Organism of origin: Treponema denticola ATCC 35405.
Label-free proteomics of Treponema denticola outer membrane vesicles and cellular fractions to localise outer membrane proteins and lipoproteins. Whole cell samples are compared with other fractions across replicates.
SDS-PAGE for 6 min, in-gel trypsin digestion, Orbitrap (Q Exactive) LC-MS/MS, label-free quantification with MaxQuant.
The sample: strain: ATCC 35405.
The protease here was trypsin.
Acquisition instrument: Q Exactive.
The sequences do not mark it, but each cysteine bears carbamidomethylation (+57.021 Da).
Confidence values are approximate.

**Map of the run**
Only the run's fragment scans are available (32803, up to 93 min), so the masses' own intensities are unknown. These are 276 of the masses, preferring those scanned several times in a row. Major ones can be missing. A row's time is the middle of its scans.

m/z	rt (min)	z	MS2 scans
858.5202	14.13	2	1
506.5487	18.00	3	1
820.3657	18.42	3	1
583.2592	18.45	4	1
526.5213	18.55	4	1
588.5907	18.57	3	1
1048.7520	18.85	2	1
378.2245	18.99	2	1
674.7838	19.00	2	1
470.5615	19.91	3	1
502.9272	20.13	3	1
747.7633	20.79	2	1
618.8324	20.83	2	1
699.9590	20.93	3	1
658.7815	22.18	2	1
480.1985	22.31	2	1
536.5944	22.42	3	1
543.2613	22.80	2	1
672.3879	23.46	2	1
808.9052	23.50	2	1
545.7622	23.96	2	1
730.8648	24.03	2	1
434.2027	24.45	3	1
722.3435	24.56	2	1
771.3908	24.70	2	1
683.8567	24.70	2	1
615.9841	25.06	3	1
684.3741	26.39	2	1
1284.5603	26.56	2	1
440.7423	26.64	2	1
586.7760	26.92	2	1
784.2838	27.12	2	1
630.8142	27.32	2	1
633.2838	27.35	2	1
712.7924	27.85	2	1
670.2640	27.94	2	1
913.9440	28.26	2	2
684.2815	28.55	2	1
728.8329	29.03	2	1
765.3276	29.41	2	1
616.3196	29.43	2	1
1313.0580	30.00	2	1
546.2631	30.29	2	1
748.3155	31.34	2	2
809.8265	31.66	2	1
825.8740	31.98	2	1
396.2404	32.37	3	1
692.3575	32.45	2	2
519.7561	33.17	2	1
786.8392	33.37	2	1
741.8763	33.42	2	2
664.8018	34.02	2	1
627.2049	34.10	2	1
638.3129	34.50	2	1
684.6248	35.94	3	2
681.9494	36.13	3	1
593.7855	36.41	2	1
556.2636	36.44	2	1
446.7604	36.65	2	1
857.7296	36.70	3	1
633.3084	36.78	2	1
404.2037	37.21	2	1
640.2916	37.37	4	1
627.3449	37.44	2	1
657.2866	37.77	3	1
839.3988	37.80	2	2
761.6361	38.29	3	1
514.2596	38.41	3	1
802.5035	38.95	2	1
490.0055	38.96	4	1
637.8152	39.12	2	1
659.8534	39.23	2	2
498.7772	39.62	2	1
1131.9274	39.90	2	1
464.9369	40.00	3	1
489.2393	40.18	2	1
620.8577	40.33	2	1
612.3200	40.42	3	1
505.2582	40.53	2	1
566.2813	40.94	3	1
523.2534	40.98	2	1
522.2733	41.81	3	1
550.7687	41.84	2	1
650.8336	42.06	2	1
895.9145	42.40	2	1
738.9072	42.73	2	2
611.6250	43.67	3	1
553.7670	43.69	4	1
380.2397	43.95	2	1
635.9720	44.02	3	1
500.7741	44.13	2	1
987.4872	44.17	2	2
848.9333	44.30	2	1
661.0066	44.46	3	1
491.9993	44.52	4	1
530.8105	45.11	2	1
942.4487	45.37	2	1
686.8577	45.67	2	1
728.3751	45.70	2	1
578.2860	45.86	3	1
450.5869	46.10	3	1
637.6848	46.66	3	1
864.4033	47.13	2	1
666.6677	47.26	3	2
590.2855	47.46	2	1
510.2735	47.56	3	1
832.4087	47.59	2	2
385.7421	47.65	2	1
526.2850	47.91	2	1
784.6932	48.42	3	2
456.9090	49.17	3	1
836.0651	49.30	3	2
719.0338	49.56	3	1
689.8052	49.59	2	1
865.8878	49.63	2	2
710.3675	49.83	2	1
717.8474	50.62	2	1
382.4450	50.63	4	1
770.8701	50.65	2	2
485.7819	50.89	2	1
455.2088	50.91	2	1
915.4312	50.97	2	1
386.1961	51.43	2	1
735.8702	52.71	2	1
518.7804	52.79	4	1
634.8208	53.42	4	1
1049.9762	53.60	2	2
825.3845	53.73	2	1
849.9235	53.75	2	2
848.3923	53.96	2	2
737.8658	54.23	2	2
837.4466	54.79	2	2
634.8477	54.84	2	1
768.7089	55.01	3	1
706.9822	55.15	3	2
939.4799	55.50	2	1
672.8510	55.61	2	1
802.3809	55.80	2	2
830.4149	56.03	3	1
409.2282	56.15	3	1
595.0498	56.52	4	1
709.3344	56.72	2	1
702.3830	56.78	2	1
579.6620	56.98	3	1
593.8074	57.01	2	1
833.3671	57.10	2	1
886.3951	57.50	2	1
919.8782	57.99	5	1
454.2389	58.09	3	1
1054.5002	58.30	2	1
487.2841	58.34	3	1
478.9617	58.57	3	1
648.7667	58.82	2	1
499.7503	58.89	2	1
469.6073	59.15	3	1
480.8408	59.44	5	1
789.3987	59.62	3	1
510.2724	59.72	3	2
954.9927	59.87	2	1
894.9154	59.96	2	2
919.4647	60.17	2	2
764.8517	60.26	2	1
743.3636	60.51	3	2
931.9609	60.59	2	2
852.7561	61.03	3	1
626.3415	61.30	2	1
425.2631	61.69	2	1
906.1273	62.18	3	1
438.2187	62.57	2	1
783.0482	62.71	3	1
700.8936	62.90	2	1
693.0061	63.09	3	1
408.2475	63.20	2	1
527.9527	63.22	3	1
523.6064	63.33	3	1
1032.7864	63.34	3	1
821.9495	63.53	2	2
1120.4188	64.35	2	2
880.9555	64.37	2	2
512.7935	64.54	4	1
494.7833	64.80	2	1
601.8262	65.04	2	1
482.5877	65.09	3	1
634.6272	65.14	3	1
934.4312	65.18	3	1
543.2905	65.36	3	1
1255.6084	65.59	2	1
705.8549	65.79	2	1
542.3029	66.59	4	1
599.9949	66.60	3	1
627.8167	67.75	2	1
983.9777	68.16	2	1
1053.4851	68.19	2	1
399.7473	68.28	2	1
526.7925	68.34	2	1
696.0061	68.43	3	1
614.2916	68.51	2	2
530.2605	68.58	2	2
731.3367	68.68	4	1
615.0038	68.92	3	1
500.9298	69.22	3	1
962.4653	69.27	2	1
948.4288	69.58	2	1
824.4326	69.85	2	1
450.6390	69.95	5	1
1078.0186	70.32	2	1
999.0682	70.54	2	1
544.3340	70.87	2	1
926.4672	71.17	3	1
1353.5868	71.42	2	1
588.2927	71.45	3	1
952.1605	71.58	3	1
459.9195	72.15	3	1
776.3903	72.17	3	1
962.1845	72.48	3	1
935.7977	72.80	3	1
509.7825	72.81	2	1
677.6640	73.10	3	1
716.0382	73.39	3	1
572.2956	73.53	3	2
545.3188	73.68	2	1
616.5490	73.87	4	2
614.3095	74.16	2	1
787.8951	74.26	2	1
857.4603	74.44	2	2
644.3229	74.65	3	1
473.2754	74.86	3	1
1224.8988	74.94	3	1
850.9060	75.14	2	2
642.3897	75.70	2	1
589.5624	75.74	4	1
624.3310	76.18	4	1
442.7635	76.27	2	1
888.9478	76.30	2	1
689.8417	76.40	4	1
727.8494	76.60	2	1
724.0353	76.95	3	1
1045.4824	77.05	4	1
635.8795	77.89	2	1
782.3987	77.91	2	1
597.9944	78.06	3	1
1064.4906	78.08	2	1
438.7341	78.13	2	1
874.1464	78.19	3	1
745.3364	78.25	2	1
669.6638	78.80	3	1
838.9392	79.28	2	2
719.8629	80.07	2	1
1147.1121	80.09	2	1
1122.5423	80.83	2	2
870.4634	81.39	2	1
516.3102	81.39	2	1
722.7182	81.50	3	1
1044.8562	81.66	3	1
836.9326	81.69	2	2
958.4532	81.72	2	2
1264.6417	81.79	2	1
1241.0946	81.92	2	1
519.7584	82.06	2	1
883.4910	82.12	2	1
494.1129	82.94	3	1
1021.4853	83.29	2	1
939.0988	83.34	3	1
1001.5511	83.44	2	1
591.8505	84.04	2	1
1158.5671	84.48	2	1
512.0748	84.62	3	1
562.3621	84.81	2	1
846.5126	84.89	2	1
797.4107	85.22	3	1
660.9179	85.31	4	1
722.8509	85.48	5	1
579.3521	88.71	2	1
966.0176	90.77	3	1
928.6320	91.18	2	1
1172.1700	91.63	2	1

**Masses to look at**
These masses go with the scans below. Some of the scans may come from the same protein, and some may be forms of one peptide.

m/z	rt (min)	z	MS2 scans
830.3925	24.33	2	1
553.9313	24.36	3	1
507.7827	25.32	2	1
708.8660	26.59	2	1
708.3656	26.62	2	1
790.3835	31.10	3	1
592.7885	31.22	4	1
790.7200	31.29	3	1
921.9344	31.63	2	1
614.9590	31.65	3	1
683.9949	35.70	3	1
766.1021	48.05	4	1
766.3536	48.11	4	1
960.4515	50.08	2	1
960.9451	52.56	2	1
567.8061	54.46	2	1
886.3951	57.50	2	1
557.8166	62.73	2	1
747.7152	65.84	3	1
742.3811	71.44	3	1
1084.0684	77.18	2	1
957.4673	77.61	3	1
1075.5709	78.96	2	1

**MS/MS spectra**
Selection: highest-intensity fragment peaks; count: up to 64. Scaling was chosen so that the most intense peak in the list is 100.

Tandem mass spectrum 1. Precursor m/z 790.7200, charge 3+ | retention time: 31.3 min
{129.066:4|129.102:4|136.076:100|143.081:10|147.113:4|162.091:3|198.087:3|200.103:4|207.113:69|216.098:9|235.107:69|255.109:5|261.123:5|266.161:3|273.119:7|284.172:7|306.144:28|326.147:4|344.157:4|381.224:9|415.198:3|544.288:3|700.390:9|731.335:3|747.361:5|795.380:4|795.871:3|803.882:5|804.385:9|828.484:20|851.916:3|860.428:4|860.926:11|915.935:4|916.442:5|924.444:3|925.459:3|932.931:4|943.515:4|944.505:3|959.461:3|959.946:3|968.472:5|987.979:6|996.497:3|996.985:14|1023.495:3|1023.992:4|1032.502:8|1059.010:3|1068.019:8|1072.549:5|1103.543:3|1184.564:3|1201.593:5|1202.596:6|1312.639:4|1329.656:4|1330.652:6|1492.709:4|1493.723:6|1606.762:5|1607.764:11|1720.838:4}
Ions assigned: y1 +K 147.113; y2 +H 284.172; y3 +P 381.224; y4 +Y 544.288; y5 +R 700.390; y6 +K 828.484; y7 +D 943.515; y8 +E 1072.549; y9 +E 1201.593; y10 +Q 1329.656; y11 +Y 1492.709; y12 +N 1606.762; y12²⁺ 803.882; y13²⁺ +I 860.428; y15²⁺ +SQ(deam) 968.472; y16²⁺ +G 996.985; y17²⁺ +A 1032.502; y18²⁺ +A 1068.019; y19²⁺ +A 1103.543; b2 +YA 235.107; b3 +A 306.144; y1-H2O 129.102; y2-H2O 266.161; y9-NH3 1184.564; y10-NH3 1312.639; y12-NH3²⁺ 795.380; y13-NH3²⁺ 851.916; y14-H2O²⁺ 915.935; y14-NH3²⁺ 916.442; y15-H2O²⁺ 959.461; y15-NH3²⁺ 959.946; y16-H2O²⁺ 987.979; y17-H2O²⁺ 1023.495; y17-NH3²⁺ 1023.992; y18-H2O²⁺ 1059.010; a2 207.113; int(AG) 129.066; int(AA) 143.081; int(AGS-H2O) 198.087; int(AAG) 200.103; int(AGS) 216.098; int(YP) 261.123; immonium Y 136.076; y12²⁺ M+1 804.385; y13²⁺ M+1 860.926; y9 M+1 1202.596; y10 M+1 1330.652; y11 M+1 1493.723; y12 M+1 1607.764
Best match: YAAAGSQ(deam)INYQEEDKRYPHK with an M+1 precursor, probability 0.50; else YAAAGSQINYQ(deam)EEDKRYPHK with an M+1 precursor, probability 0.15; else YAAAGSQIN(deam)YQEEDKRYPHK with an M+1 precursor, probability 0.15; else YAAAGSQINYQEEDKRYPHK with an M+2 precursor, probability 0.10
The 1 Da shift has two readings: isotope or deamidation.

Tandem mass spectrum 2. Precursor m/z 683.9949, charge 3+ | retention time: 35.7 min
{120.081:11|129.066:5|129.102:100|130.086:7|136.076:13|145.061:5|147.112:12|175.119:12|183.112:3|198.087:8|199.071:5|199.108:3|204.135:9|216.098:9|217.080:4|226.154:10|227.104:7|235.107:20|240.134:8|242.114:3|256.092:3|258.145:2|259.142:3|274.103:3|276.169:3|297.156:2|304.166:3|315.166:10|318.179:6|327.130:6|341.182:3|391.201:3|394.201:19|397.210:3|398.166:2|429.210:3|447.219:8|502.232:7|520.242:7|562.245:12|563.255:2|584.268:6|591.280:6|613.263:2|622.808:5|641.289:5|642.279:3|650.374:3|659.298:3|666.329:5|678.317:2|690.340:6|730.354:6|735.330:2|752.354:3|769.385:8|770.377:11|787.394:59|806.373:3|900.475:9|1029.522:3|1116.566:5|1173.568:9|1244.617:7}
Ions assigned: y1 +K 147.112; y2 +G 204.135; y3 +N 318.179; y4 +E 447.219; y5 +D 562.245; y6 +K 690.340; y7 +P 787.394; y7²⁺ 394.201; y8 +L 900.475; y9 +E 1029.522; y10 +S 1116.566; y11 +G 1173.568; y12 +A 1244.617; y12²⁺ 622.808; y15²⁺ +SGA 730.354; b3 +DFK 391.201; b4 +E 520.242; b5 +A 591.280; b6 +S 678.317; b7 +G 735.330; b8 +A 806.373; y1-H2O 129.102; y1-NH3 130.086; y4-H2O 429.210; y7-H2O 769.385; y7-NH3 770.377; b4-H2O 502.232; a2 235.107; int(GA) 129.066; int(SG) 145.061; int(ASG-H2O) 198.087; int(SE-H2O) 199.071; int(ASG) 216.098; int(SE) 217.080; int(PK) 226.154; int(KE-H2O) 240.134; int(GSE-H2O) 256.092; int(KE) 258.145; int(GSE) 274.103; int(FK) 276.169; int(PKD) 341.182; int(PKDEN) 584.268; int(PKDENG) 641.289; immonium F 120.081
Best match: DFKEASGAAGSELPKDENGK, probability 0.99

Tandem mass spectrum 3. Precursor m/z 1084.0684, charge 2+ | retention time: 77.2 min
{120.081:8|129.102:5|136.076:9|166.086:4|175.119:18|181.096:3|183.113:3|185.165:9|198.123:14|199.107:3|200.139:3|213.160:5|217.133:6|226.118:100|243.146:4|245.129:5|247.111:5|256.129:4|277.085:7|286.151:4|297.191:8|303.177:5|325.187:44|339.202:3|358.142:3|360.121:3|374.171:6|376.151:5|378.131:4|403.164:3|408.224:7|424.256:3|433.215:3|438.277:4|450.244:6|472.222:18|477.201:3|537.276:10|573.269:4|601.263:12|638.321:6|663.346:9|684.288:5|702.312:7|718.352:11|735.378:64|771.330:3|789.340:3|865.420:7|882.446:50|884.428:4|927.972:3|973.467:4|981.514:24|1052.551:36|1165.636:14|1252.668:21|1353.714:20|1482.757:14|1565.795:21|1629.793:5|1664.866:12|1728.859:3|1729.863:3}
Ions assigned: y1 +R 175.119; y2 +Q 303.177; y3 +F 450.244; y4 +S 537.276; y5 +T 638.321; y6 +P 735.378; y7 +F 882.446; y8 +V 981.514; y9 +A 1052.551; y10 +L 1165.636; y11 +S 1252.668; y12 +T 1353.714; y13 +E 1482.757; y14 +M(ox) 1629.793; y15 +V 1728.859; b2 +VL 213.160; y2-NH3 286.151; y3-NH3 433.215; y6-NH3 718.352; y7-NH3 865.420; y14-CH4SO 1565.795; y15-CH4SO 1664.866; a2 185.165; int(PT-H2O) 181.096; int(PQ-CO) 198.123; int(PT) 199.107; int(FP-CO) 217.133; int(PQ) 226.118; int(FP) 245.129; int(VM(ox)) 247.111; int(M(ox)E) 277.085; int(PQV) 325.187; int(LPQ) 339.202; int(VM(ox)E-H2O) 358.142; int(M(ox)ET-H2O) 360.121; int(VM(ox)E) 376.151; int(M(ox)ET) 378.131; int(PQVM(ox)) 472.222; int(VM(ox)ET) 477.201; int(PQVM(ox)E) 601.263; int(PQVM(ox)ET) 702.312; immonium F 120.081; y15 M+1 1729.863
Best match: VLPQVM(ox)ETSLAVFPTSFQR with an M+1 precursor, probability 0.99

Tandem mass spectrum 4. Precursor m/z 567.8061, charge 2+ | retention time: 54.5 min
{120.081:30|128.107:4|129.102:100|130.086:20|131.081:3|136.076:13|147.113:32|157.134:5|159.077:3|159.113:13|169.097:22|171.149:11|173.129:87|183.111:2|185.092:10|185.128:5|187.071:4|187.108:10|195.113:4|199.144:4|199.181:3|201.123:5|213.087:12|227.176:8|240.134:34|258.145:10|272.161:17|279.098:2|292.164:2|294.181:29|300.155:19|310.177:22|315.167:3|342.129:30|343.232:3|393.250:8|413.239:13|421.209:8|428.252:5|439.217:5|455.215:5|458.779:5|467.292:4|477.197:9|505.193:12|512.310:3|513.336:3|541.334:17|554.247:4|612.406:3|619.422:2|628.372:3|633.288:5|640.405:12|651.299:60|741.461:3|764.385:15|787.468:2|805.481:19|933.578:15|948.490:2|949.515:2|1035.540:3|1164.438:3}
Ions assigned: y1 +K 147.113; y2 +Y 310.177; y3 +E 439.217; y4 +D 554.247; y5 +P 651.299; y6 +L 764.385; y9 +SAL 1035.540; b2 +VS 187.108; b3 +A 258.145; y1-H2O 129.102; y1-NH3 130.086; y2-H2O 292.164; y3-H2O 421.209; y5-H2O 633.288; b2-H2O 169.097; b3-H2O 240.134; a2 159.113; int(SAL) 272.161; int(PDE) 342.129; int(LPDE) 455.215; int(PDEY) 505.193; immonium Y 136.076
Best match: VSALLPDEYK, probability 0.99
Likely co-fragmented peptide: TVKGELLVFK, 2+, precursor 567.35. Ions: b2 201.123; y2 294.181; y3 393.250; y5 619.422; y7 805.481; y8 933.578

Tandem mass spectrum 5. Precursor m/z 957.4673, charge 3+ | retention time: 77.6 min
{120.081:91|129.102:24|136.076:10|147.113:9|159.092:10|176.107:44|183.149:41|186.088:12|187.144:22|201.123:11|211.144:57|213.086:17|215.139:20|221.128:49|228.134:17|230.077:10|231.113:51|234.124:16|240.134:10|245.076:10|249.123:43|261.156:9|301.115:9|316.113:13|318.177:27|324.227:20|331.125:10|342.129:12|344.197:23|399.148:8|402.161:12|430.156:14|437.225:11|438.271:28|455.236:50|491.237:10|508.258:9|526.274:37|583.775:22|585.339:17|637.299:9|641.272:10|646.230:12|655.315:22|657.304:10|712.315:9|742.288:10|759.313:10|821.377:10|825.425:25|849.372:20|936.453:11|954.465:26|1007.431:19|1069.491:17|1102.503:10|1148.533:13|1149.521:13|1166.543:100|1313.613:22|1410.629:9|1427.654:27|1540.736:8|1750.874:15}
Ions assigned: y1 +K 147.113; y2 +N 261.156; y3 +G 318.177; y4 +H 455.236; y5 +A 526.274; y6 +E 655.315; y8 +GL 825.425; y9 +E 954.465; y10 +D 1069.491; y11 +P 1166.543; y11²⁺ 583.775; y12 +F 1313.613; y12²⁺ 657.304; y13 +N 1427.654; y14 +I 1540.736; y16 +PL 1750.874; b2 +FT 249.123; b9 1007.431; y1-H2O 129.102; y4-H2O 437.225; y6-H2O 637.299; y9-H2O 936.453; y11-H2O 1148.533; y11-NH3 1149.521; y13-NH3 1410.629; b2-H2O 231.113; b3-H2O 344.197; b10-H2O 1102.503; a2 221.128; int(LP-CO) 183.149; int(NA) 186.088; int(TI-CO) 187.144; int(LP) 211.144; int(PD) 213.086; int(TI) 215.139; int(IN) 228.134; int(DN) 230.077; int(ED) 245.076; int(DNA) 301.115; int(AED) 316.113; int(LPL) 324.227; int(TDN) 331.125; int(PDE) 342.129; int(PDEG) 399.148; int(TDNA) 402.161; int(DNAE) 430.156; int(PLIN) 438.271; int(PLINF) 585.339; immonium F 120.081
Best match: FTITDNAEDLPLINFPDEGLEAHGNK, probability 0.99

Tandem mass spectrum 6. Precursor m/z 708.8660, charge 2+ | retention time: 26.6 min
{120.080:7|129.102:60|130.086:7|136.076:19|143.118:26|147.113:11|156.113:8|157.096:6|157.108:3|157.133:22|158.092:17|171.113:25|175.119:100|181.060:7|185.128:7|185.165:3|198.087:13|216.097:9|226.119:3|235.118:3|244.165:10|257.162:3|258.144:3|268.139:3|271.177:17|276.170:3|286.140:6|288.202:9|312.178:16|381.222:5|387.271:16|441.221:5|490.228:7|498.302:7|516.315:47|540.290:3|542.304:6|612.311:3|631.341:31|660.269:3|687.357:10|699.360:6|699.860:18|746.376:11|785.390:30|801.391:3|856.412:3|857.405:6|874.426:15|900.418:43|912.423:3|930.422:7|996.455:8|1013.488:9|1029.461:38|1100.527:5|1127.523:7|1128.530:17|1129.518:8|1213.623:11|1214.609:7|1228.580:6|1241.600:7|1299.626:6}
Ions assigned: y1 +R 175.119; y2 +L 288.202; y3 +V 387.271; y4 +E 516.315; y5 +D 631.341; y7 +QD 874.426; b2 +VA 171.113; b3 +S 258.144; b5 +QR 542.304; b7 +QD 785.390; b8 +D 900.418; b9 +E 1029.461; b10 +V 1128.530; y1-H2O 157.108; y1-NH3 158.092; y2-NH3 271.177; y4-H2O 498.302; y7-H2O 856.412; y7-NH3 857.405; y10-NH3 1228.580; y11-NH3 1299.626; a2 143.118; a10 1100.527; precursor-H2O²⁺ 699.360; int(SQ-H2O) 198.087; int(SQ) 216.097; precursor-H2O²⁺ M+1 699.860
Best match: VASQRQDDEVLR with an M+1 precursor, probability 0.99

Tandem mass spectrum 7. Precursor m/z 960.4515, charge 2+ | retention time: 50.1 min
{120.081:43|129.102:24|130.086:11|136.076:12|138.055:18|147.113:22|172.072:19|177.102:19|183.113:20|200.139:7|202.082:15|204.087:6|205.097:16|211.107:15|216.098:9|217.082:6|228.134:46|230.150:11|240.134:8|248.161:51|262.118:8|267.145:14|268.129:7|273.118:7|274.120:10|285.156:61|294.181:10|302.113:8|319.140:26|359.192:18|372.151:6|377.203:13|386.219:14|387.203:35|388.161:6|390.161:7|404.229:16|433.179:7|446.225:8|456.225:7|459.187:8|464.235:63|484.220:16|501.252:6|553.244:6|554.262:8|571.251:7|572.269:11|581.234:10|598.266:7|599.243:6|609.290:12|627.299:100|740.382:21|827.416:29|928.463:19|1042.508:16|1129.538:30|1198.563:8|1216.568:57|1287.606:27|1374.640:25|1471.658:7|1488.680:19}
Ions assigned: y1 +K 147.113; y2 +T 248.161; y3 +E 377.203; y4 +S 464.235; y5 +Y 627.299; y6 +I 740.382; y7 +S 827.416; y8 +T 928.463; y9 +N 1042.508; y10 +S 1129.538; y11 +S 1216.568; y12 +A 1287.606; y13 +S 1374.640; y14 +N 1488.680; b2 +LN 228.134; b3 +G 285.156; y1-H2O 129.102; y1-NH3 130.086; y2-H2O 230.150; y3-H2O 359.192; y4-H2O 446.225; y5-H2O 609.290; y11-H2O 1198.563; y14-NH3 1471.658; b2-NH3 211.107; b3-H2O 267.145; b3-NH3 268.129; a2 200.139; int(NG) 172.072; int(GF-CO) 177.102; int(NS) 202.082; int(GF) 205.097; int(NT) 216.098; int(SE) 217.082; int(FN) 262.118; int(NSA) 273.118; int(NGF) 319.140; int(SSNT) 390.161; immonium F 120.081; immonium Y 136.076
Best match: LNGFNSASSNTSIYSETK, probability 0.99

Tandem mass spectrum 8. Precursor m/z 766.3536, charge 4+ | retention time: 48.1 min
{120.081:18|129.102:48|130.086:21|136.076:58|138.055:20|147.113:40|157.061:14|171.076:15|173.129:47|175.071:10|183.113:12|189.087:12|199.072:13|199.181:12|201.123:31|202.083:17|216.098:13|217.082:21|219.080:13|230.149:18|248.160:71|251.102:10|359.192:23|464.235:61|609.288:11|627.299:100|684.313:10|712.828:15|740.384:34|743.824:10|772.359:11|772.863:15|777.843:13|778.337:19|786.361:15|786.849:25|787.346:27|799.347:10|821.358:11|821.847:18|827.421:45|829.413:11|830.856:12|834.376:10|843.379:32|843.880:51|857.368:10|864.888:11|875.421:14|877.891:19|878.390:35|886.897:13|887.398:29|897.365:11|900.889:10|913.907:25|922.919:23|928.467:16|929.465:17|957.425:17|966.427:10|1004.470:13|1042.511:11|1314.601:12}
Ions assigned: y1 +K 147.113; y2 +T 248.160; y4 +SE 464.235; y5 +Y 627.299; y6 +I 740.384; y7 +S 827.421; y8 +T 928.467; y9 +N 1042.511; b2 +LS 201.123; b8 897.365; b12²⁺ 684.313; b13²⁺ +G 712.828; b14²⁺ +F 786.361; b15²⁺ +N 843.379; b16²⁺ +S 886.897; y1-H2O 129.102; y1-NH3 130.086; y2-H2O 230.149; y3-H2O 359.192; y5-H2O 609.288; b2-H2O 183.113; b14-NH3²⁺ 777.843; b15-H2O²⁺ 834.376; b16-H2O²⁺ 877.891; b16-NH3²⁺ 878.390; b17-NH3²⁺ 913.907; b18-NH3²⁺ 957.425; a2 173.129; int(SS-H2O) 157.061; int(TS-H2O) 171.076; int(SS) 175.071; int(TS) 189.087; int(SE-H2O) 199.072; int(NS) 202.083; int(NT) 216.098; int(SE) 217.082; int(YS) 251.102; immonium F 120.081; immonium Y 136.076; b15²⁺ M+1 843.880; b16²⁺ M+1 887.398; y8 M+1 929.465
Best match: LSEEDDHASRLNGFNSASSNTSIYSETK with an M+3 precursor, probability 0.95

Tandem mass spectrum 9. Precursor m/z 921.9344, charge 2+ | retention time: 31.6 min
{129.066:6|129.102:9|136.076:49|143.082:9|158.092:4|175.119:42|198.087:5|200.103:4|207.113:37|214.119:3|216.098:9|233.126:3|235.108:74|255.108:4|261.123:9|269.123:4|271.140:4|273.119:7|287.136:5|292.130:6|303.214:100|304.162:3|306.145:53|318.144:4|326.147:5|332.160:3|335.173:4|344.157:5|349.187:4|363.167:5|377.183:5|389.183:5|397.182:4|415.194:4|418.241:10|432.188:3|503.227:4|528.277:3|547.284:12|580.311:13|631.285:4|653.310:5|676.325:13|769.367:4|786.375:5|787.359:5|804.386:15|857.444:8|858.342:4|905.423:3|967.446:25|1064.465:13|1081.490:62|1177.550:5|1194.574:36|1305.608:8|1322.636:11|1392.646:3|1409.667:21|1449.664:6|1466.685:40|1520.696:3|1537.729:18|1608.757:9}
Ions assigned: y1 +R 175.119; y2 +K 303.214; y3 +D 418.241; y4 +E 547.284; y5 +E 676.325; y6 +Q 804.386; y7 +Y 967.446; y8 +N 1081.490; y9 +I 1194.574; y10 +Q 1322.636; y11 +S 1409.667; y12 +G 1466.685; y13 +A 1537.729; y13²⁺ 769.367; y14 +A 1608.757; b2 +YA 235.108; b3 +A 306.145; b4 +A 377.183; y1-NH3 158.092; y6-H2O 786.375; y6-NH3 787.359; y8-NH3 1064.465; y9-NH3 1177.550; y10-NH3 1305.608; y10-NH3²⁺ 653.310; y11-NH3 1392.646; y12-NH3 1449.664; y13-NH3 1520.696; b6-H2O 503.227; b7-H2O 631.285; a2 207.113; a4 349.187; int(AG) 129.066; int(AA) 143.082; int(SQ-H2O) 198.087; int(AAG) 200.103; int(AAA) 214.119; int(SQ) 216.098; int(GSQ-H2O) 255.108; int(AAAG) 271.140; int(GSQ) 273.119; int(AAGS) 287.136; int(YQ) 292.130; int(AGSQ) 344.157; immonium Y 136.076
Best match: YAAAGSQINYQEEDKR, probability 0.99

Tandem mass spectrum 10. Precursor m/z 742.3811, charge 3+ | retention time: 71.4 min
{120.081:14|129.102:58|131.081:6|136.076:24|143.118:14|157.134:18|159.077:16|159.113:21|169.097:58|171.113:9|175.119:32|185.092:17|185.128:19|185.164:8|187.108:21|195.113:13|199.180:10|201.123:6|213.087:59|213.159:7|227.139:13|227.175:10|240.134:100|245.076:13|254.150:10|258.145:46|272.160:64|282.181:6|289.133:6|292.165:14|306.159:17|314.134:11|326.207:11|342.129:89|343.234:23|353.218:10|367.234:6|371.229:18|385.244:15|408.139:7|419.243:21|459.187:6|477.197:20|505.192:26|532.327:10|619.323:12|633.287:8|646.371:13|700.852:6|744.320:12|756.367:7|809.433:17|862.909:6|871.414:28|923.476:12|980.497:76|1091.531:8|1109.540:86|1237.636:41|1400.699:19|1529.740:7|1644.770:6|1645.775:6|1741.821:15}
Against scan 4, the neutral mass is about 1090.52 Da heavier. Recurring here: scan 4's b2 and b3. Shifted by that mass: scan 4's y1 to 1237.636 (y10 here), y2 to 1400.699 (y11 here), y3 to 1529.740 (y12 here), y4 to 1644.770 (y13 here), y5 to 1741.821 (y14 here).
Ions assigned: y1 +R 175.119; y2 +M 306.159; y3 +I 419.243; y4 +I 532.327; y5 +N 646.371; y6 +Y 809.433; y7 +N 923.476; y8 +G 980.497; y9 +E 1109.540; y10 +K 1237.636; y10²⁺ 619.323; y11 +Y 1400.699; y11²⁺ 700.852; y12 +E 1529.740; y13 +D 1644.770; y14 +P 1741.821; y14²⁺ 871.414; b2 +VS 187.108; b3 +A 258.145; b4 +L 371.229; y2-NH3 289.133; y9-H2O 1091.531; y12-H2O²⁺ 756.367; b2-H2O 169.097; b3-H2O 240.134; b4-H2O 353.218; a2 159.113; a4 343.234; int(SA-CO) 131.081; int(AL-CO) 157.134; int(SA) 159.077; int(PD-CO) 185.092; int(AL) 185.128; int(LL-CO) 199.180; int(PD) 213.087; int(LL) 227.175; int(DE) 245.076; int(SAL-H2O) 254.150; int(SAL) 272.160; int(YK) 292.165; int(PDE) 342.129; int(SALL) 385.244; int(DEY) 408.139; int(PDEY) 505.192; int(PDEYK) 633.287; immonium Y 136.076; y13 M+1 1645.775
Best match: VSALLPDEYKEGNYNIIMR, probability 0.99

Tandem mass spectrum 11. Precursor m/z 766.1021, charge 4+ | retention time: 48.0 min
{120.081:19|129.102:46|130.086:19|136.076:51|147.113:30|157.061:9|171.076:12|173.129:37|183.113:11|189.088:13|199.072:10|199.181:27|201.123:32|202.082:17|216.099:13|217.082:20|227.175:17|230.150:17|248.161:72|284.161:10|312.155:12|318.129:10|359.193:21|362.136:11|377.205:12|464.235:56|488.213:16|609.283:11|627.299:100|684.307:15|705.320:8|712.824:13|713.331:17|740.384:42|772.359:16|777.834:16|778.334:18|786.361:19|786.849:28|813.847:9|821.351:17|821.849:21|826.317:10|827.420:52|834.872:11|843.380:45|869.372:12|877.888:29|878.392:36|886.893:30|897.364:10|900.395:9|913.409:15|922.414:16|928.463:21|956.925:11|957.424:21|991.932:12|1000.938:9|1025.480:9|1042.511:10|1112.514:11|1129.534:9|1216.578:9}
Ions assigned: y1 +K 147.113; y2 +T 248.161; y3 +E 377.205; y4 +S 464.235; y5 +Y 627.299; y6 +I 740.384; y7 +S 827.420; y8 +T 928.463; y9 +N 1042.511; y10 +S 1129.534; y11 +S 1216.578; b2 +LS 201.123; b7 826.317; b8 +A 897.364; b12²⁺ 684.307; b13²⁺ +G 712.824; b14²⁺ +F 786.361; b15²⁺ +N 843.380; b16²⁺ +S 886.893; b17²⁺ +A 922.414; y1-H2O 129.102; y1-NH3 130.086; y2-H2O 230.150; y3-H2O 359.193; y5-H2O 609.283; y9-NH3 1025.480; y10-NH3 1112.514; b2-H2O 183.113; b3-H2O 312.155; b14-NH3²⁺ 777.834; b15-NH3²⁺ 834.872; b16-H2O²⁺ 877.888; b16-NH3²⁺ 878.392; b17-H2O²⁺ 913.409; b18-H2O²⁺ 956.925; b18-NH3²⁺ 957.424; b19-NH3²⁺ 1000.938; a2 173.129; int(TS-H2O) 171.076; int(TS) 189.088; int(SE-H2O) 199.072; int(NS) 202.082; int(NT) 216.099; int(SE) 217.082; int(SET) 318.129; immonium F 120.081; immonium Y 136.076; b13²⁺ M+1 713.331; b14-NH3²⁺ M+1 778.334
Best match: LSEEDDHASRLNGFNSASSNTSIYSETK with an M+2 precursor, probability 0.99

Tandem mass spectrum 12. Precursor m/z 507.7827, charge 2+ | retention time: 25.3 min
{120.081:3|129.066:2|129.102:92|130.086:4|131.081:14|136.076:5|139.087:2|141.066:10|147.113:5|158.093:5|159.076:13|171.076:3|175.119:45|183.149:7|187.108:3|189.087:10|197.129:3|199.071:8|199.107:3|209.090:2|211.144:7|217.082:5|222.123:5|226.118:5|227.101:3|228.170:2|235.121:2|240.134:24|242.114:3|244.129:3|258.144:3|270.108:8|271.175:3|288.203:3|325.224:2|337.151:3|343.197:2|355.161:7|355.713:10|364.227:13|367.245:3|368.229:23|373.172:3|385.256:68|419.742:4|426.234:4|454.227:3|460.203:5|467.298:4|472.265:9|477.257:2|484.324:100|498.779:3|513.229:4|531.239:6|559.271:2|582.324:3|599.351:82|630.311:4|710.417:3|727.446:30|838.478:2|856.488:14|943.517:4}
Ions assigned: y1 +R 175.119; y2 +I 288.203; y3 +P 385.256; y4 +V 484.324; y5 +D 599.351; y6 +K 727.446; y6²⁺ 364.227; y7 +E 856.488; y8 +S 943.517; y8²⁺ 472.265; b2 +AS 159.076; b5 +EKD 531.239; b6 +V 630.311; y1-NH3 158.093; y2-NH3 271.175; y3-H2O 367.245; y3-NH3 368.229; y4-NH3 467.298; y5-NH3 582.324; y6-NH3 710.417; y6-NH3²⁺ 355.713; y7-H2O 838.478; y7-H2O²⁺ 419.742; b2-H2O 141.066; b3-H2O 270.108; b5-H2O 513.229; a2 131.081; precursor-H2O²⁺ 498.779; int(PI-CO) 183.149; int(SE-CO) 189.087; int(VP) 197.129; int(SE-H2O) 199.071; int(PI) 211.144; int(SE) 217.082; int(EK-H2O) 240.134; int(KD) 244.129; int(EK) 258.144; int(KDV) 343.197; int(EKD-H2O) 355.161; int(EKD) 373.172; int(SEKD) 460.203
Best match: ASEKDVPIR, probability 0.99

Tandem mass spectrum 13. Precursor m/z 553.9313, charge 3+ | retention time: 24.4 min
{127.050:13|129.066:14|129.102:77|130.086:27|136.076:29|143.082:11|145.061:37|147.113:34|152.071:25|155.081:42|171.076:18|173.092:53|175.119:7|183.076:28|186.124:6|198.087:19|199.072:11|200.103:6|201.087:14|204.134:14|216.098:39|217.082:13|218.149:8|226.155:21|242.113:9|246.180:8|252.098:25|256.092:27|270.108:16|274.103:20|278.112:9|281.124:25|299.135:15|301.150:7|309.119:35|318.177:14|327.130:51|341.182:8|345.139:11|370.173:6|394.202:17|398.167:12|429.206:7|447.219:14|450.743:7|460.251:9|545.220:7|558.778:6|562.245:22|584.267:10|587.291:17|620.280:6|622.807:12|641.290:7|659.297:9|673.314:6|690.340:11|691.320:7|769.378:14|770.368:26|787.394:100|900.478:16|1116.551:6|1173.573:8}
Compared with scan 2, the neutral mass is about 390.19 Da lighter. The peaks in common include that scan's y5, y6, y7, y7²⁺, y8, y10, y11 and y12²⁺. Shifted by that mass: that scan's b5 to 201.087 (b2 here), b7 to 345.139 (b4 here).
Ions assigned: y1 +K 147.113; y2 +G 204.134; y3 +N 318.177; y4 +E 447.219; y5 +D 562.245; y6 +K 690.340; y7 +P 787.394; y7²⁺ 394.202; y8 +L 900.478; y8²⁺ 450.743; y10 +SE 1116.551; y10²⁺ 558.778; y11 +G 1173.573; y11²⁺ 587.291; y12²⁺ +A 622.807; b2 +EA 201.087; b4 +SG 345.139; y1-H2O 129.102; y1-NH3 130.086; y2-H2O 186.124; y3-NH3 301.150; y4-H2O 429.206; y5-NH3 545.220; y6-NH3 673.314; y7-H2O 769.378; y7-NH3 770.368; b2-H2O 183.076; b3-H2O 270.108; b4-H2O 327.130; b5-H2O 398.167; a2 173.092; int(SG-H2O) 127.050; int(GA) 129.066; int(AA) 143.082; int(SG) 145.061; int(ASG-H2O) 198.087; int(SE-H2O) 199.072; int(GAA) 200.103; int(ASG) 216.098; int(SE) 217.082; int(PK) 226.155; int(GSE-H2O) 256.092; int(GSE) 274.103; int(PKD) 341.182; int(PKDEN) 584.267; int(PKDENG) 641.290
Best match: EASGAAGSELPKDENGK, probability 0.99

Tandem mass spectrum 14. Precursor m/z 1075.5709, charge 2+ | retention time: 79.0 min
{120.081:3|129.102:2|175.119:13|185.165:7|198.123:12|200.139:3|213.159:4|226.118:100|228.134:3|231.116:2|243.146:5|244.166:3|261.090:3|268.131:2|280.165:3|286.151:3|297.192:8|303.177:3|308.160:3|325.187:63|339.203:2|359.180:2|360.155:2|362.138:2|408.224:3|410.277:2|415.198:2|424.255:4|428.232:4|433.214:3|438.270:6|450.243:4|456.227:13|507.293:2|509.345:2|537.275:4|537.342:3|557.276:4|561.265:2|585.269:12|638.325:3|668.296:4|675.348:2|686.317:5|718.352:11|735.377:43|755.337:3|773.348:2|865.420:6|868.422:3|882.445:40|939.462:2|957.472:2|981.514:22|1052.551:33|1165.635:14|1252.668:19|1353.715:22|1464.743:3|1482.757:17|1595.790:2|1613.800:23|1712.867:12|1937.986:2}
Ions assigned: y1 +R 175.119; y2 +Q 303.177; y3 +F 450.243; y4 +S 537.275; y5 +T 638.325; y6 +P 735.377; y7 +F 882.445; y8 +V 981.514; y9 +A 1052.551; y10 +L 1165.635; y11 +S 1252.668; y12 +T 1353.715; y13 +E 1482.757; y14 +M 1613.800; y15 +V 1712.867; y17 +PQ 1937.986; b2 +VL 213.159; b4 +PQ 438.270; b5 +V 537.342; y2-NH3 286.151; y3-NH3 433.214; y6-NH3 718.352; y7-NH3 865.420; y13-H2O 1464.743; y14-H2O 1595.790; a2 185.165; a4 410.277; a5 509.345; int(PQ-CO) 198.123; int(QV-CO) 200.139; int(PQ) 226.118; int(QV) 228.134; int(VM) 231.116; int(ME) 261.090; int(PQV) 325.187; int(LPQ) 339.203; int(VME) 360.155; int(MET) 362.138; int(PQVM) 456.227; int(PTSFQ) 561.265; int(PQVME) 585.269; int(PQVMET) 686.317; immonium F 120.081
Best match: VLPQVMETSLAVFPTSFQR, probability 0.99

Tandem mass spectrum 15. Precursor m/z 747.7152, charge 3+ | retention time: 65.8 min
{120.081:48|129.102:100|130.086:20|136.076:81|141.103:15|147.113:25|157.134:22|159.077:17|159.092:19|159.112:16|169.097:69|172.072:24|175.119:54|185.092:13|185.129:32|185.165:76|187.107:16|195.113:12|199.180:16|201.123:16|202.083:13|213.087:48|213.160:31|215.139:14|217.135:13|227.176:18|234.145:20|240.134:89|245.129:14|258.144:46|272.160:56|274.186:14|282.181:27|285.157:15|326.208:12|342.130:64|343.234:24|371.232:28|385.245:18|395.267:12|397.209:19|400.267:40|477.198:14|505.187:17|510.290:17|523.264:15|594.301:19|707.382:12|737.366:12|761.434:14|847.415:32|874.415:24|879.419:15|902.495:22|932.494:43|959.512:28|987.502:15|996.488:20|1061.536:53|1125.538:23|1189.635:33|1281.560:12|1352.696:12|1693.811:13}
Relative to scan 10, this peptide measures about 16.00 Da heavier. The peaks in common include that scan's b2, b3, b4 and y1. Moved by the same mass, divided by the ion's charge: scan 10's y8 to 996.488, y9 to 1125.538, y14²⁺ to 879.419.
Ions assigned: y1 +R 175.119; y8 996.488; y9 +E 1125.538; y14²⁺ 879.419; b2 +VS 187.107; b3 +A 258.144; b4 +L 371.232; b15 1693.811; b15²⁺ 847.415; y6-CH4SO 761.434; y8-CH4SO 932.494; y9-CH4SO 1061.536; y10-CH4SO 1189.635; y11-CH4SO 1352.696; b2-H2O 169.097; b3-H2O 240.134; a2 159.112; a4 343.234; int(SAL) 272.160; int(PDE) 342.130; int(SALL) 385.245; int(ALLP) 395.267; immonium Y 136.076
Best match: VSALLPDEYKEGNYNIIM(ox)R, probability 0.90

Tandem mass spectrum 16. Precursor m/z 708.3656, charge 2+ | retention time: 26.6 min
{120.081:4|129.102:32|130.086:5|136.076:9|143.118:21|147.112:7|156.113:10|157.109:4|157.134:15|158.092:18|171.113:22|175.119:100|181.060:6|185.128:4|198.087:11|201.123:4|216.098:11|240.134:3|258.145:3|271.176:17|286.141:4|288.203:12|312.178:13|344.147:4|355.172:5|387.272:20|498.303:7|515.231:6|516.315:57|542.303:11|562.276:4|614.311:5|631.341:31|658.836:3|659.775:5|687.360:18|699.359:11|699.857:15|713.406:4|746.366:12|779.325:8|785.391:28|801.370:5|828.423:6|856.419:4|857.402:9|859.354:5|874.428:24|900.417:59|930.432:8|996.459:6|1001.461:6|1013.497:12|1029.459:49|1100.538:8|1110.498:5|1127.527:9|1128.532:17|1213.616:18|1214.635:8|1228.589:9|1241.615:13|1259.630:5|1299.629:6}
Ions assigned: y1 +R 175.119; y2 +L 288.203; y3 +V 387.272; y4 +E 516.315; y5 +D 631.341; y6 +D 746.366; y7 +Q 874.428; y11²⁺ 658.836; b2 +VA 171.113; b3 +S 258.145; b5 +QR 542.303; b7 +QD 785.391; b8 +D 900.417; b9 +E 1029.459; b9²⁺ 515.231; b10 +V 1128.532; b11 +L 1241.615; y1-H2O 157.109; y1-NH3 158.092; y2-NH3 271.176; y4-H2O 498.303; y5-NH3 614.311; y7-H2O 856.419; y7-NH3 857.402; y8-NH3 1013.497; y10-NH3 1228.589; y11-NH3 1299.629; b3-H2O 240.134; a2 143.118; a9 1001.461; a10 1100.538; a11 1213.616; precursor-H2O²⁺ 699.359; precursor-NH3²⁺ 699.857; int(SQ-H2O) 198.087; int(SQ) 216.098; int(DEV) 344.147
Best match: VASQRQDDEVLR, probability 0.99

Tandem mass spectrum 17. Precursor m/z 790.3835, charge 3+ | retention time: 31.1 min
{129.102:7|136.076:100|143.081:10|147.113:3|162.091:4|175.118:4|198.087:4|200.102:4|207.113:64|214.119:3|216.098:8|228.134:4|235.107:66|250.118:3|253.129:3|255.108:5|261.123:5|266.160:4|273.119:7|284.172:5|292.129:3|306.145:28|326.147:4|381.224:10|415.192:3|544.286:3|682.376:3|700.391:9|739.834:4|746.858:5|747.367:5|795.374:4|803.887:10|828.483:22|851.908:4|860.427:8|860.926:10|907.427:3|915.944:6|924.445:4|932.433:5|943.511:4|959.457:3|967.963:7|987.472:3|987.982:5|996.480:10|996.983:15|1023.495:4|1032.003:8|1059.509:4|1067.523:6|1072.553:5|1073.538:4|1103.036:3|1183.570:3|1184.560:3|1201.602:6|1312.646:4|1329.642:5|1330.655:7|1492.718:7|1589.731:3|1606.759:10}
Ions assigned: y1 +K 147.113; y2 +H 284.172; y3 +P 381.224; y4 +Y 544.286; y5 +R 700.391; y6 +K 828.483; y7 +D 943.511; y8 +E 1072.553; y9 +E 1201.602; y10 +Q 1329.642; y11 +Y 1492.718; y11²⁺ 746.858; y12 +N 1606.759; y12²⁺ 803.887; y13²⁺ +I 860.427; y14²⁺ +Q 924.445; y15²⁺ +S 967.963; y16²⁺ +G 996.480; y17²⁺ +A 1032.003; y18²⁺ +A 1067.523; y19²⁺ +A 1103.036; b2 +YA 235.107; b3 +A 306.145; y1-H2O 129.102; y2-H2O 266.160; y9-NH3 1184.560; y12-NH3 1589.731; y12-NH3²⁺ 795.374; y13-NH3²⁺ 851.908; y14-NH3²⁺ 915.944; y15-NH3²⁺ 959.457; y16-H2O²⁺ 987.472; y17-NH3²⁺ 1023.495; a2 207.113; int(AA) 143.081; int(SQ-H2O) 198.087; int(AAG) 200.102; int(AAA) 214.119; int(SQ) 216.098; int(IN) 228.134; int(GSQ-H2O) 255.108; int(YP) 261.123; int(GSQ) 273.119; int(YQ) 292.129; immonium Y 136.076; y13²⁺ M+1 860.926; y16-H2O²⁺ M+1 987.982; y16²⁺ M+1 996.983; y10 M+1 1330.655
Best match: YAAAGSQINYQEEDKRYPHK with an M+1 precursor, probability 0.99

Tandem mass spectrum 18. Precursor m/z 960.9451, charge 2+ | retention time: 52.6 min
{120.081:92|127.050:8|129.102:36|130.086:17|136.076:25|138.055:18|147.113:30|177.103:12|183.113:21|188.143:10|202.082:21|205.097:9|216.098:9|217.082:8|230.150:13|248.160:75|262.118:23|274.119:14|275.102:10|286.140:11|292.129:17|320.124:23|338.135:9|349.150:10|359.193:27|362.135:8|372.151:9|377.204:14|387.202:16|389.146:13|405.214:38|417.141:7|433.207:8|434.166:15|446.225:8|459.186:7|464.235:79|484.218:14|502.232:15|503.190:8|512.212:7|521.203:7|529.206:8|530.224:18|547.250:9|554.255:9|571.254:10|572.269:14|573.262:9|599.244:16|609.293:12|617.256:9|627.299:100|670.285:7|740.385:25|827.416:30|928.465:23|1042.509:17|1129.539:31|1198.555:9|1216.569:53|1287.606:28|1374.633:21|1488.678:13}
Compared with scan 7, the neutral mass is about 0.99 Da heavier. The peaks in common include that scan's y7, y8, y9, y10, y11, y12, y13 and y14. Shifted by that mass: that scan's b3 to 286.140.
Ions assigned: y1 +K 147.113; y2 +T 248.160; y3 +E 377.204; y4 +S 464.235; y5 +Y 627.299; y6 +I 740.385; y7 +S 827.416; y8 +T 928.465; y9 +N 1042.509; y10 +S 1129.539; y11 +S 1216.569; y12 +A 1287.606; y13 +S 1374.633; y14 +N 1488.678; b3 +LN(deam)G 286.140; b4 +F 433.207; b5 +N 547.250; y1-H2O 129.102; y1-NH3 130.086; y2-H2O 230.150; y3-H2O 359.193; y4-H2O 446.225; y5-H2O 609.293; y11-H2O 1198.555; b5-NH3 530.224; b6-NH3 617.256; a4 405.214; int(GF-CO) 177.103; int(NS) 202.082; int(GF) 205.097; int(NT) 216.098; int(SE) 217.082; int(FN) 262.118; int(N(deam)GF) 320.124; int(FNS) 349.150; int(N(deam)GFN) 434.166; immonium F 120.081; immonium Y 136.076
Best match: LN(deam)GFNSASSNTSIYSETK, probability 0.98

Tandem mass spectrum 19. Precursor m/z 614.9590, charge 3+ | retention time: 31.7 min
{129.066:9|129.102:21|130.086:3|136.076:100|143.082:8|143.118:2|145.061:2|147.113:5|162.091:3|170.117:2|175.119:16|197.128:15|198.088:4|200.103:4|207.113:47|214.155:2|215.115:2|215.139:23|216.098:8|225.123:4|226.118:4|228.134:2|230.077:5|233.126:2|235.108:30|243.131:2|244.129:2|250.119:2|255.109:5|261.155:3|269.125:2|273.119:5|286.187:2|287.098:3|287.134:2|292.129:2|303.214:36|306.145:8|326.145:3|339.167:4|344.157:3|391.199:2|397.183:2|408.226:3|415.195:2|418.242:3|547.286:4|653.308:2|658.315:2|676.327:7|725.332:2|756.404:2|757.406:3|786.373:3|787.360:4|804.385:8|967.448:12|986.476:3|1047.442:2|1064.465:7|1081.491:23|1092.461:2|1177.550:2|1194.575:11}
Same neutral mass as scan 9, at another charge and at about the same time. Shared peaks include that scan's y2, y3, y4, y5, y6, y7, y8 and y9.
Ions assigned: y1 +R 175.119; y2 +K 303.214; y3 +D 418.242; y4 +E 547.286; y5 +E 676.327; y6 +Q 804.385; y7 +Y 967.448; y8 +N 1081.491; y9 +I 1194.575; b2 +YA 235.108; b3 +A 306.145; y2-NH3 286.187; y5-H2O 658.315; y6-H2O 786.373; y6-NH3 787.360; y8-NH3 1064.465; y9-NH3 1177.550; y10-NH3²⁺ 653.308; y12-NH3²⁺ 725.332; a2 207.113; int(AG) 129.066; int(AA) 143.082; int(GS) 145.061; int(SQ-H2O) 198.088; int(AAG) 200.103; int(SQ) 216.098; int(IN) 228.134; int(DK) 244.129; int(GSQ-H2O) 255.109; int(GSQ) 273.119; int(AAGS) 287.134; int(YQ) 292.129; int(AGSQ) 344.157; int(INY) 391.199; immonium Y 136.076
Best match: YAAAGSQINYQEEDKR, probability 0.99

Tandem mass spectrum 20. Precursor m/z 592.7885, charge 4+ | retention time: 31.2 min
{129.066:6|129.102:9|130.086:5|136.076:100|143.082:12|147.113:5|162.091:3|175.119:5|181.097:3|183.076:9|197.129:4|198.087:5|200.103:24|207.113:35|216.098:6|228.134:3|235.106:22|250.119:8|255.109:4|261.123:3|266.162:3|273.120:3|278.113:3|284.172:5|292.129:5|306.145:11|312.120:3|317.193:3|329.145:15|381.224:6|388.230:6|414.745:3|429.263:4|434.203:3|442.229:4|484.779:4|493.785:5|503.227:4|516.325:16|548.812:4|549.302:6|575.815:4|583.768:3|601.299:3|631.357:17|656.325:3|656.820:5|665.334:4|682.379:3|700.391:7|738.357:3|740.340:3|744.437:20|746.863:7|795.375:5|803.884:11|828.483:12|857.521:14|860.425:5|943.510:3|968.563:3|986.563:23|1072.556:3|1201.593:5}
Relative to scan 19, this peptide measures about 525.27 Da heavier. The peaks in common include scan 19's b2 and b3. Moved by the same mass: scan 19's y1 to 700.391 (y5 here), y2 to 828.483 (y6 here), y3 to 943.510 (y7 here), y4 to 1072.556 (y8 here), y5 to 1201.593 (y9 here).
Ions assigned: y1 +K 147.113; y2 +H 284.172; y3 +P 381.224; y5 +RY 700.391; y6 +K 828.483; y6²⁺ 414.745; y7 +D 943.510; y8 +E 1072.556; y9 +E 1201.593; y9²⁺ 601.299; y10²⁺ +Q 665.334; y11²⁺ +Y 746.863; y12²⁺ +N 803.884; y13²⁺ +I 860.425; b2 +YA 235.106; b3 +A 306.145; b5 +AG 434.203; y1-H2O 129.102; y1-NH3 130.086; y2-H2O 266.162; y10-H2O²⁺ 656.325; y10-NH3²⁺ 656.820; y12-NH3²⁺ 795.375; b6-H2O 503.227; a2 207.113; int(AG) 129.066; int(AA) 143.082; int(SQ-H2O) 198.087; int(AAG) 200.103; int(SQ) 216.098; int(IN) 228.134; int(NY-CO) 250.119; int(GSQ-H2O) 255.109; int(YP) 261.123; int(GSQ) 273.120; int(NY) 278.113; int(YQ) 292.129; immonium Y 136.076
Best match: YAAAGSQINYQEEDKRYPHK, probability 0.99

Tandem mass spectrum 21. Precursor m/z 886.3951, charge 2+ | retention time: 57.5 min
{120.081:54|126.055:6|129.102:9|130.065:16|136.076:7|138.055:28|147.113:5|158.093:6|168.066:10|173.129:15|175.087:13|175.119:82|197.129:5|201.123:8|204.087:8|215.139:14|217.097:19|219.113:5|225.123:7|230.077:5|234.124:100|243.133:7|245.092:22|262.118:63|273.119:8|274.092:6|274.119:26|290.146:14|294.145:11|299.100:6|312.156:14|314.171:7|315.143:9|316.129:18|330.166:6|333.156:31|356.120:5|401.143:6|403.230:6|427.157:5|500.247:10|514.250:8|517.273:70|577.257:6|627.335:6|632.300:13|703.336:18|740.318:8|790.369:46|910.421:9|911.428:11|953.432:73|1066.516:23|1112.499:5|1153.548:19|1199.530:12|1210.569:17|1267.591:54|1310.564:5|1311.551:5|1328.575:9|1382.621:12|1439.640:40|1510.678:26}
Ions assigned: y1 +R 175.119; y2 +D 290.146; y3 +L 403.230; y4 +N 517.273; y5 +D 632.300; y6 +A 703.336; y7 +S 790.369; y8 +Y 953.432; y9 +I 1066.516; y10 +S 1153.548; y11 +G 1210.569; y12 +G 1267.591; y13 +D 1382.621; y14 +G 1439.640; y15 +A 1510.678; b2 +NF 262.118; b3 +A 333.156; y1-NH3 158.093; y2-NH3 273.119; y4-NH3 500.247; b2-NH3 245.092; b3-H2O 315.143; b3-NH3 316.129; a2 234.124; int(SI-CO) 173.129; int(SI) 201.123; int(FA) 219.113; int(DN) 230.077; immonium F 120.081; immonium Y 136.076
Best match: NFAGDGGSIYSADNLDR, probability 0.99

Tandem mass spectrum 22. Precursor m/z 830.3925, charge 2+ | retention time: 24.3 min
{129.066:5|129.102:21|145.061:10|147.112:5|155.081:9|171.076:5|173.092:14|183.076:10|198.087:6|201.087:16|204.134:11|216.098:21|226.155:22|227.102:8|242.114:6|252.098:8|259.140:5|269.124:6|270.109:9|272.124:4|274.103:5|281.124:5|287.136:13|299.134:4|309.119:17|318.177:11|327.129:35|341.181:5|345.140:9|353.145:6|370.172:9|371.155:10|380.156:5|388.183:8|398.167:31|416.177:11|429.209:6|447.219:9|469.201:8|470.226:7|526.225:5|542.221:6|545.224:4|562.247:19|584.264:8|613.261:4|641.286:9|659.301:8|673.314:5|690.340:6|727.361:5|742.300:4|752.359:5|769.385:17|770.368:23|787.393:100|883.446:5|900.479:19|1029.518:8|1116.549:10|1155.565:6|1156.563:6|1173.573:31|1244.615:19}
The same neutral mass as scan 13, at another charge and at about the same time. Recurring here: that scan's y3, y4, y5, y6, y7, y8, y10 and y11.
Ions assigned: y1 +K 147.112; y2 +G 204.134; y3 +N 318.177; y4 +E 447.219; y5 +D 562.247; y6 +K 690.340; y7 +P 787.393; y8 +L 900.479; y9 +E 1029.518; y10 +S 1116.549; y11 +G 1173.573; y12 +A 1244.615; b2 +EA 201.087; b4 +SG 345.140; b5 +A 416.177; y1-H2O 129.102; y4-H2O 429.209; y5-NH3 545.224; y6-NH3 673.314; y7-H2O 769.385; y7-NH3 770.368; y8-NH3 883.446; y11-H2O 1155.565; b2-H2O 183.076; b3-H2O 270.109; b4-H2O 327.129; b5-H2O 398.167; b6-H2O 469.201; b7-H2O 526.225; b8-H2O 613.261; b9-H2O 742.300; a2 173.092; a5 388.183; int(GA) 129.066; int(SG) 145.061; int(ASG-H2O) 198.087; int(ASG) 216.098; int(PK) 226.155; int(GSE) 274.103; int(ASGA) 287.136; int(PKD) 341.181; int(PKDE) 470.226; int(PKDEN) 584.264; int(PKDENG) 641.286; y11-H2O M+1 1156.563
Best match: EASGAAGSELPKDENGK, probability 0.99

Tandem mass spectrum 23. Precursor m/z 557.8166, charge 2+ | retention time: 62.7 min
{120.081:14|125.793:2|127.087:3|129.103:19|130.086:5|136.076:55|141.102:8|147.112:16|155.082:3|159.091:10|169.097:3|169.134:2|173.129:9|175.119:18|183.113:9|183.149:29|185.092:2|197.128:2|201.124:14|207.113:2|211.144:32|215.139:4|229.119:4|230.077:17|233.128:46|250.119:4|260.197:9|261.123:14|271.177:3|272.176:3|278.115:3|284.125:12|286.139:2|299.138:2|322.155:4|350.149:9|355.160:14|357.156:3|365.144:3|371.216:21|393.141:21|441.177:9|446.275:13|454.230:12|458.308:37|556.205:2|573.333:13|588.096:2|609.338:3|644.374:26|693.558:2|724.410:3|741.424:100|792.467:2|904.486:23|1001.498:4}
Ions assigned: y1 +R 175.119; y4 +AVI 458.308; y5 +D 573.333; y6 +A 644.374; y7 +P 741.424; y7²⁺ 371.216; y8 +Y 904.486; b2 +LP 211.144; y2-NH3 271.177; a2 183.149; int(PA-CO) 141.102; int(PA) 169.097; int(PY-CO) 233.128; int(PY) 261.123; int(PAD) 284.125; int(DAV) 286.139; int(PADA) 355.160; int(PADAV) 454.230; immonium Y 136.076
Best match: LPYPADAVIR, probability 0.99

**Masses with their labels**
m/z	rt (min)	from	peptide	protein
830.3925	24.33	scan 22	EASGAAGSELPKDENGK	VWFA domain-containing protein (Q73J82)
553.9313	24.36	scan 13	EASGAAGSELPKDENGK	VWFA domain-containing protein (Q73J82)
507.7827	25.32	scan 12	ASEKDVPIR	VWFA domain-containing protein (Q73J82)
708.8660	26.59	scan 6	VASQRQDDEVLR with an M+1 precursor	VWFA domain-containing protein (Q73J82)
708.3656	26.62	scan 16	VASQRQDDEVLR	VWFA domain-containing protein (Q73J82)
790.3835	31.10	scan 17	YAAAGSQINYQEEDKRYPHK with an M+1 precursor	VWFA domain-containing protein (Q73J82)
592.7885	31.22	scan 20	YAAAGSQINYQEEDKRYPHK	VWFA domain-containing protein (Q73J82)
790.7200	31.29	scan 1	YAAAGSQ(deam)INYQEEDKRYPHK with an M+1 precursor (uncertain)	VWFA domain-containing protein (Q73J82)
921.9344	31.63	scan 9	YAAAGSQINYQEEDKR	VWFA domain-containing protein (Q73J82)
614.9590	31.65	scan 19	YAAAGSQINYQEEDKR	VWFA domain-containing protein (Q73J82)
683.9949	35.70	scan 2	DFKEASGAAGSELPKDENGK	VWFA domain-containing protein (Q73J82)
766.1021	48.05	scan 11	LSEEDDHASRLNGFNSASSNTSIYSETK with an M+2 precursor	VWFA domain-containing protein (Q73J82)
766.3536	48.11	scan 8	LSEEDDHASRLNGFNSASSNTSIYSETK with an M+3 precursor	VWFA domain-containing protein (Q73J82)
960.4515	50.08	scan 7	LNGFNSASSNTSIYSETK	VWFA domain-containing protein (Q73J82)
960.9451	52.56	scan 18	LN(deam)GFNSASSNTSIYSETK	VWFA domain-containing protein (Q73J82)
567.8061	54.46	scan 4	VSALLPDEYK	VWFA domain-containing protein (Q73J82)
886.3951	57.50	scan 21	NFAGDGGSIYSADNLDR	VWFA domain-containing protein (Q73J82)
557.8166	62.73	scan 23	LPYPADAVIR	VWFA domain-containing protein (Q73J82)
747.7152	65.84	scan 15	VSALLPDEYKEGNYNIIM(ox)R	VWFA domain-containing protein (Q73J82)
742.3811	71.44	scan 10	VSALLPDEYKEGNYNIIMR	VWFA domain-containing protein (Q73J82)
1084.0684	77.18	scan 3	VLPQVM(ox)ETSLAVFPTSFQR with an M+1 precursor	VWFA domain-containing protein (Q73J82)
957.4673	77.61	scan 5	FTITDNAEDLPLINFPDEGLEAHGNK	VWFA domain-containing protein (Q73J82)
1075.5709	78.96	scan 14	VLPQVMETSLAVFPTSFQR	VWFA domain-containing protein (Q73J82)

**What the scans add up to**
- Scans 1, 2, 3, 4, 5, 6, 7, 8, 9, 10, 11, 12, 13, 14, 15, 16, 17, 18, 19, 20, 21, 22 and 23: 14 peptides of VWFA domain-containing protein (TDE_2694, Q73J82). These scans cover residues 177-186, 325-370, 414-441, 450-468 and 510-586 of its 740 residues.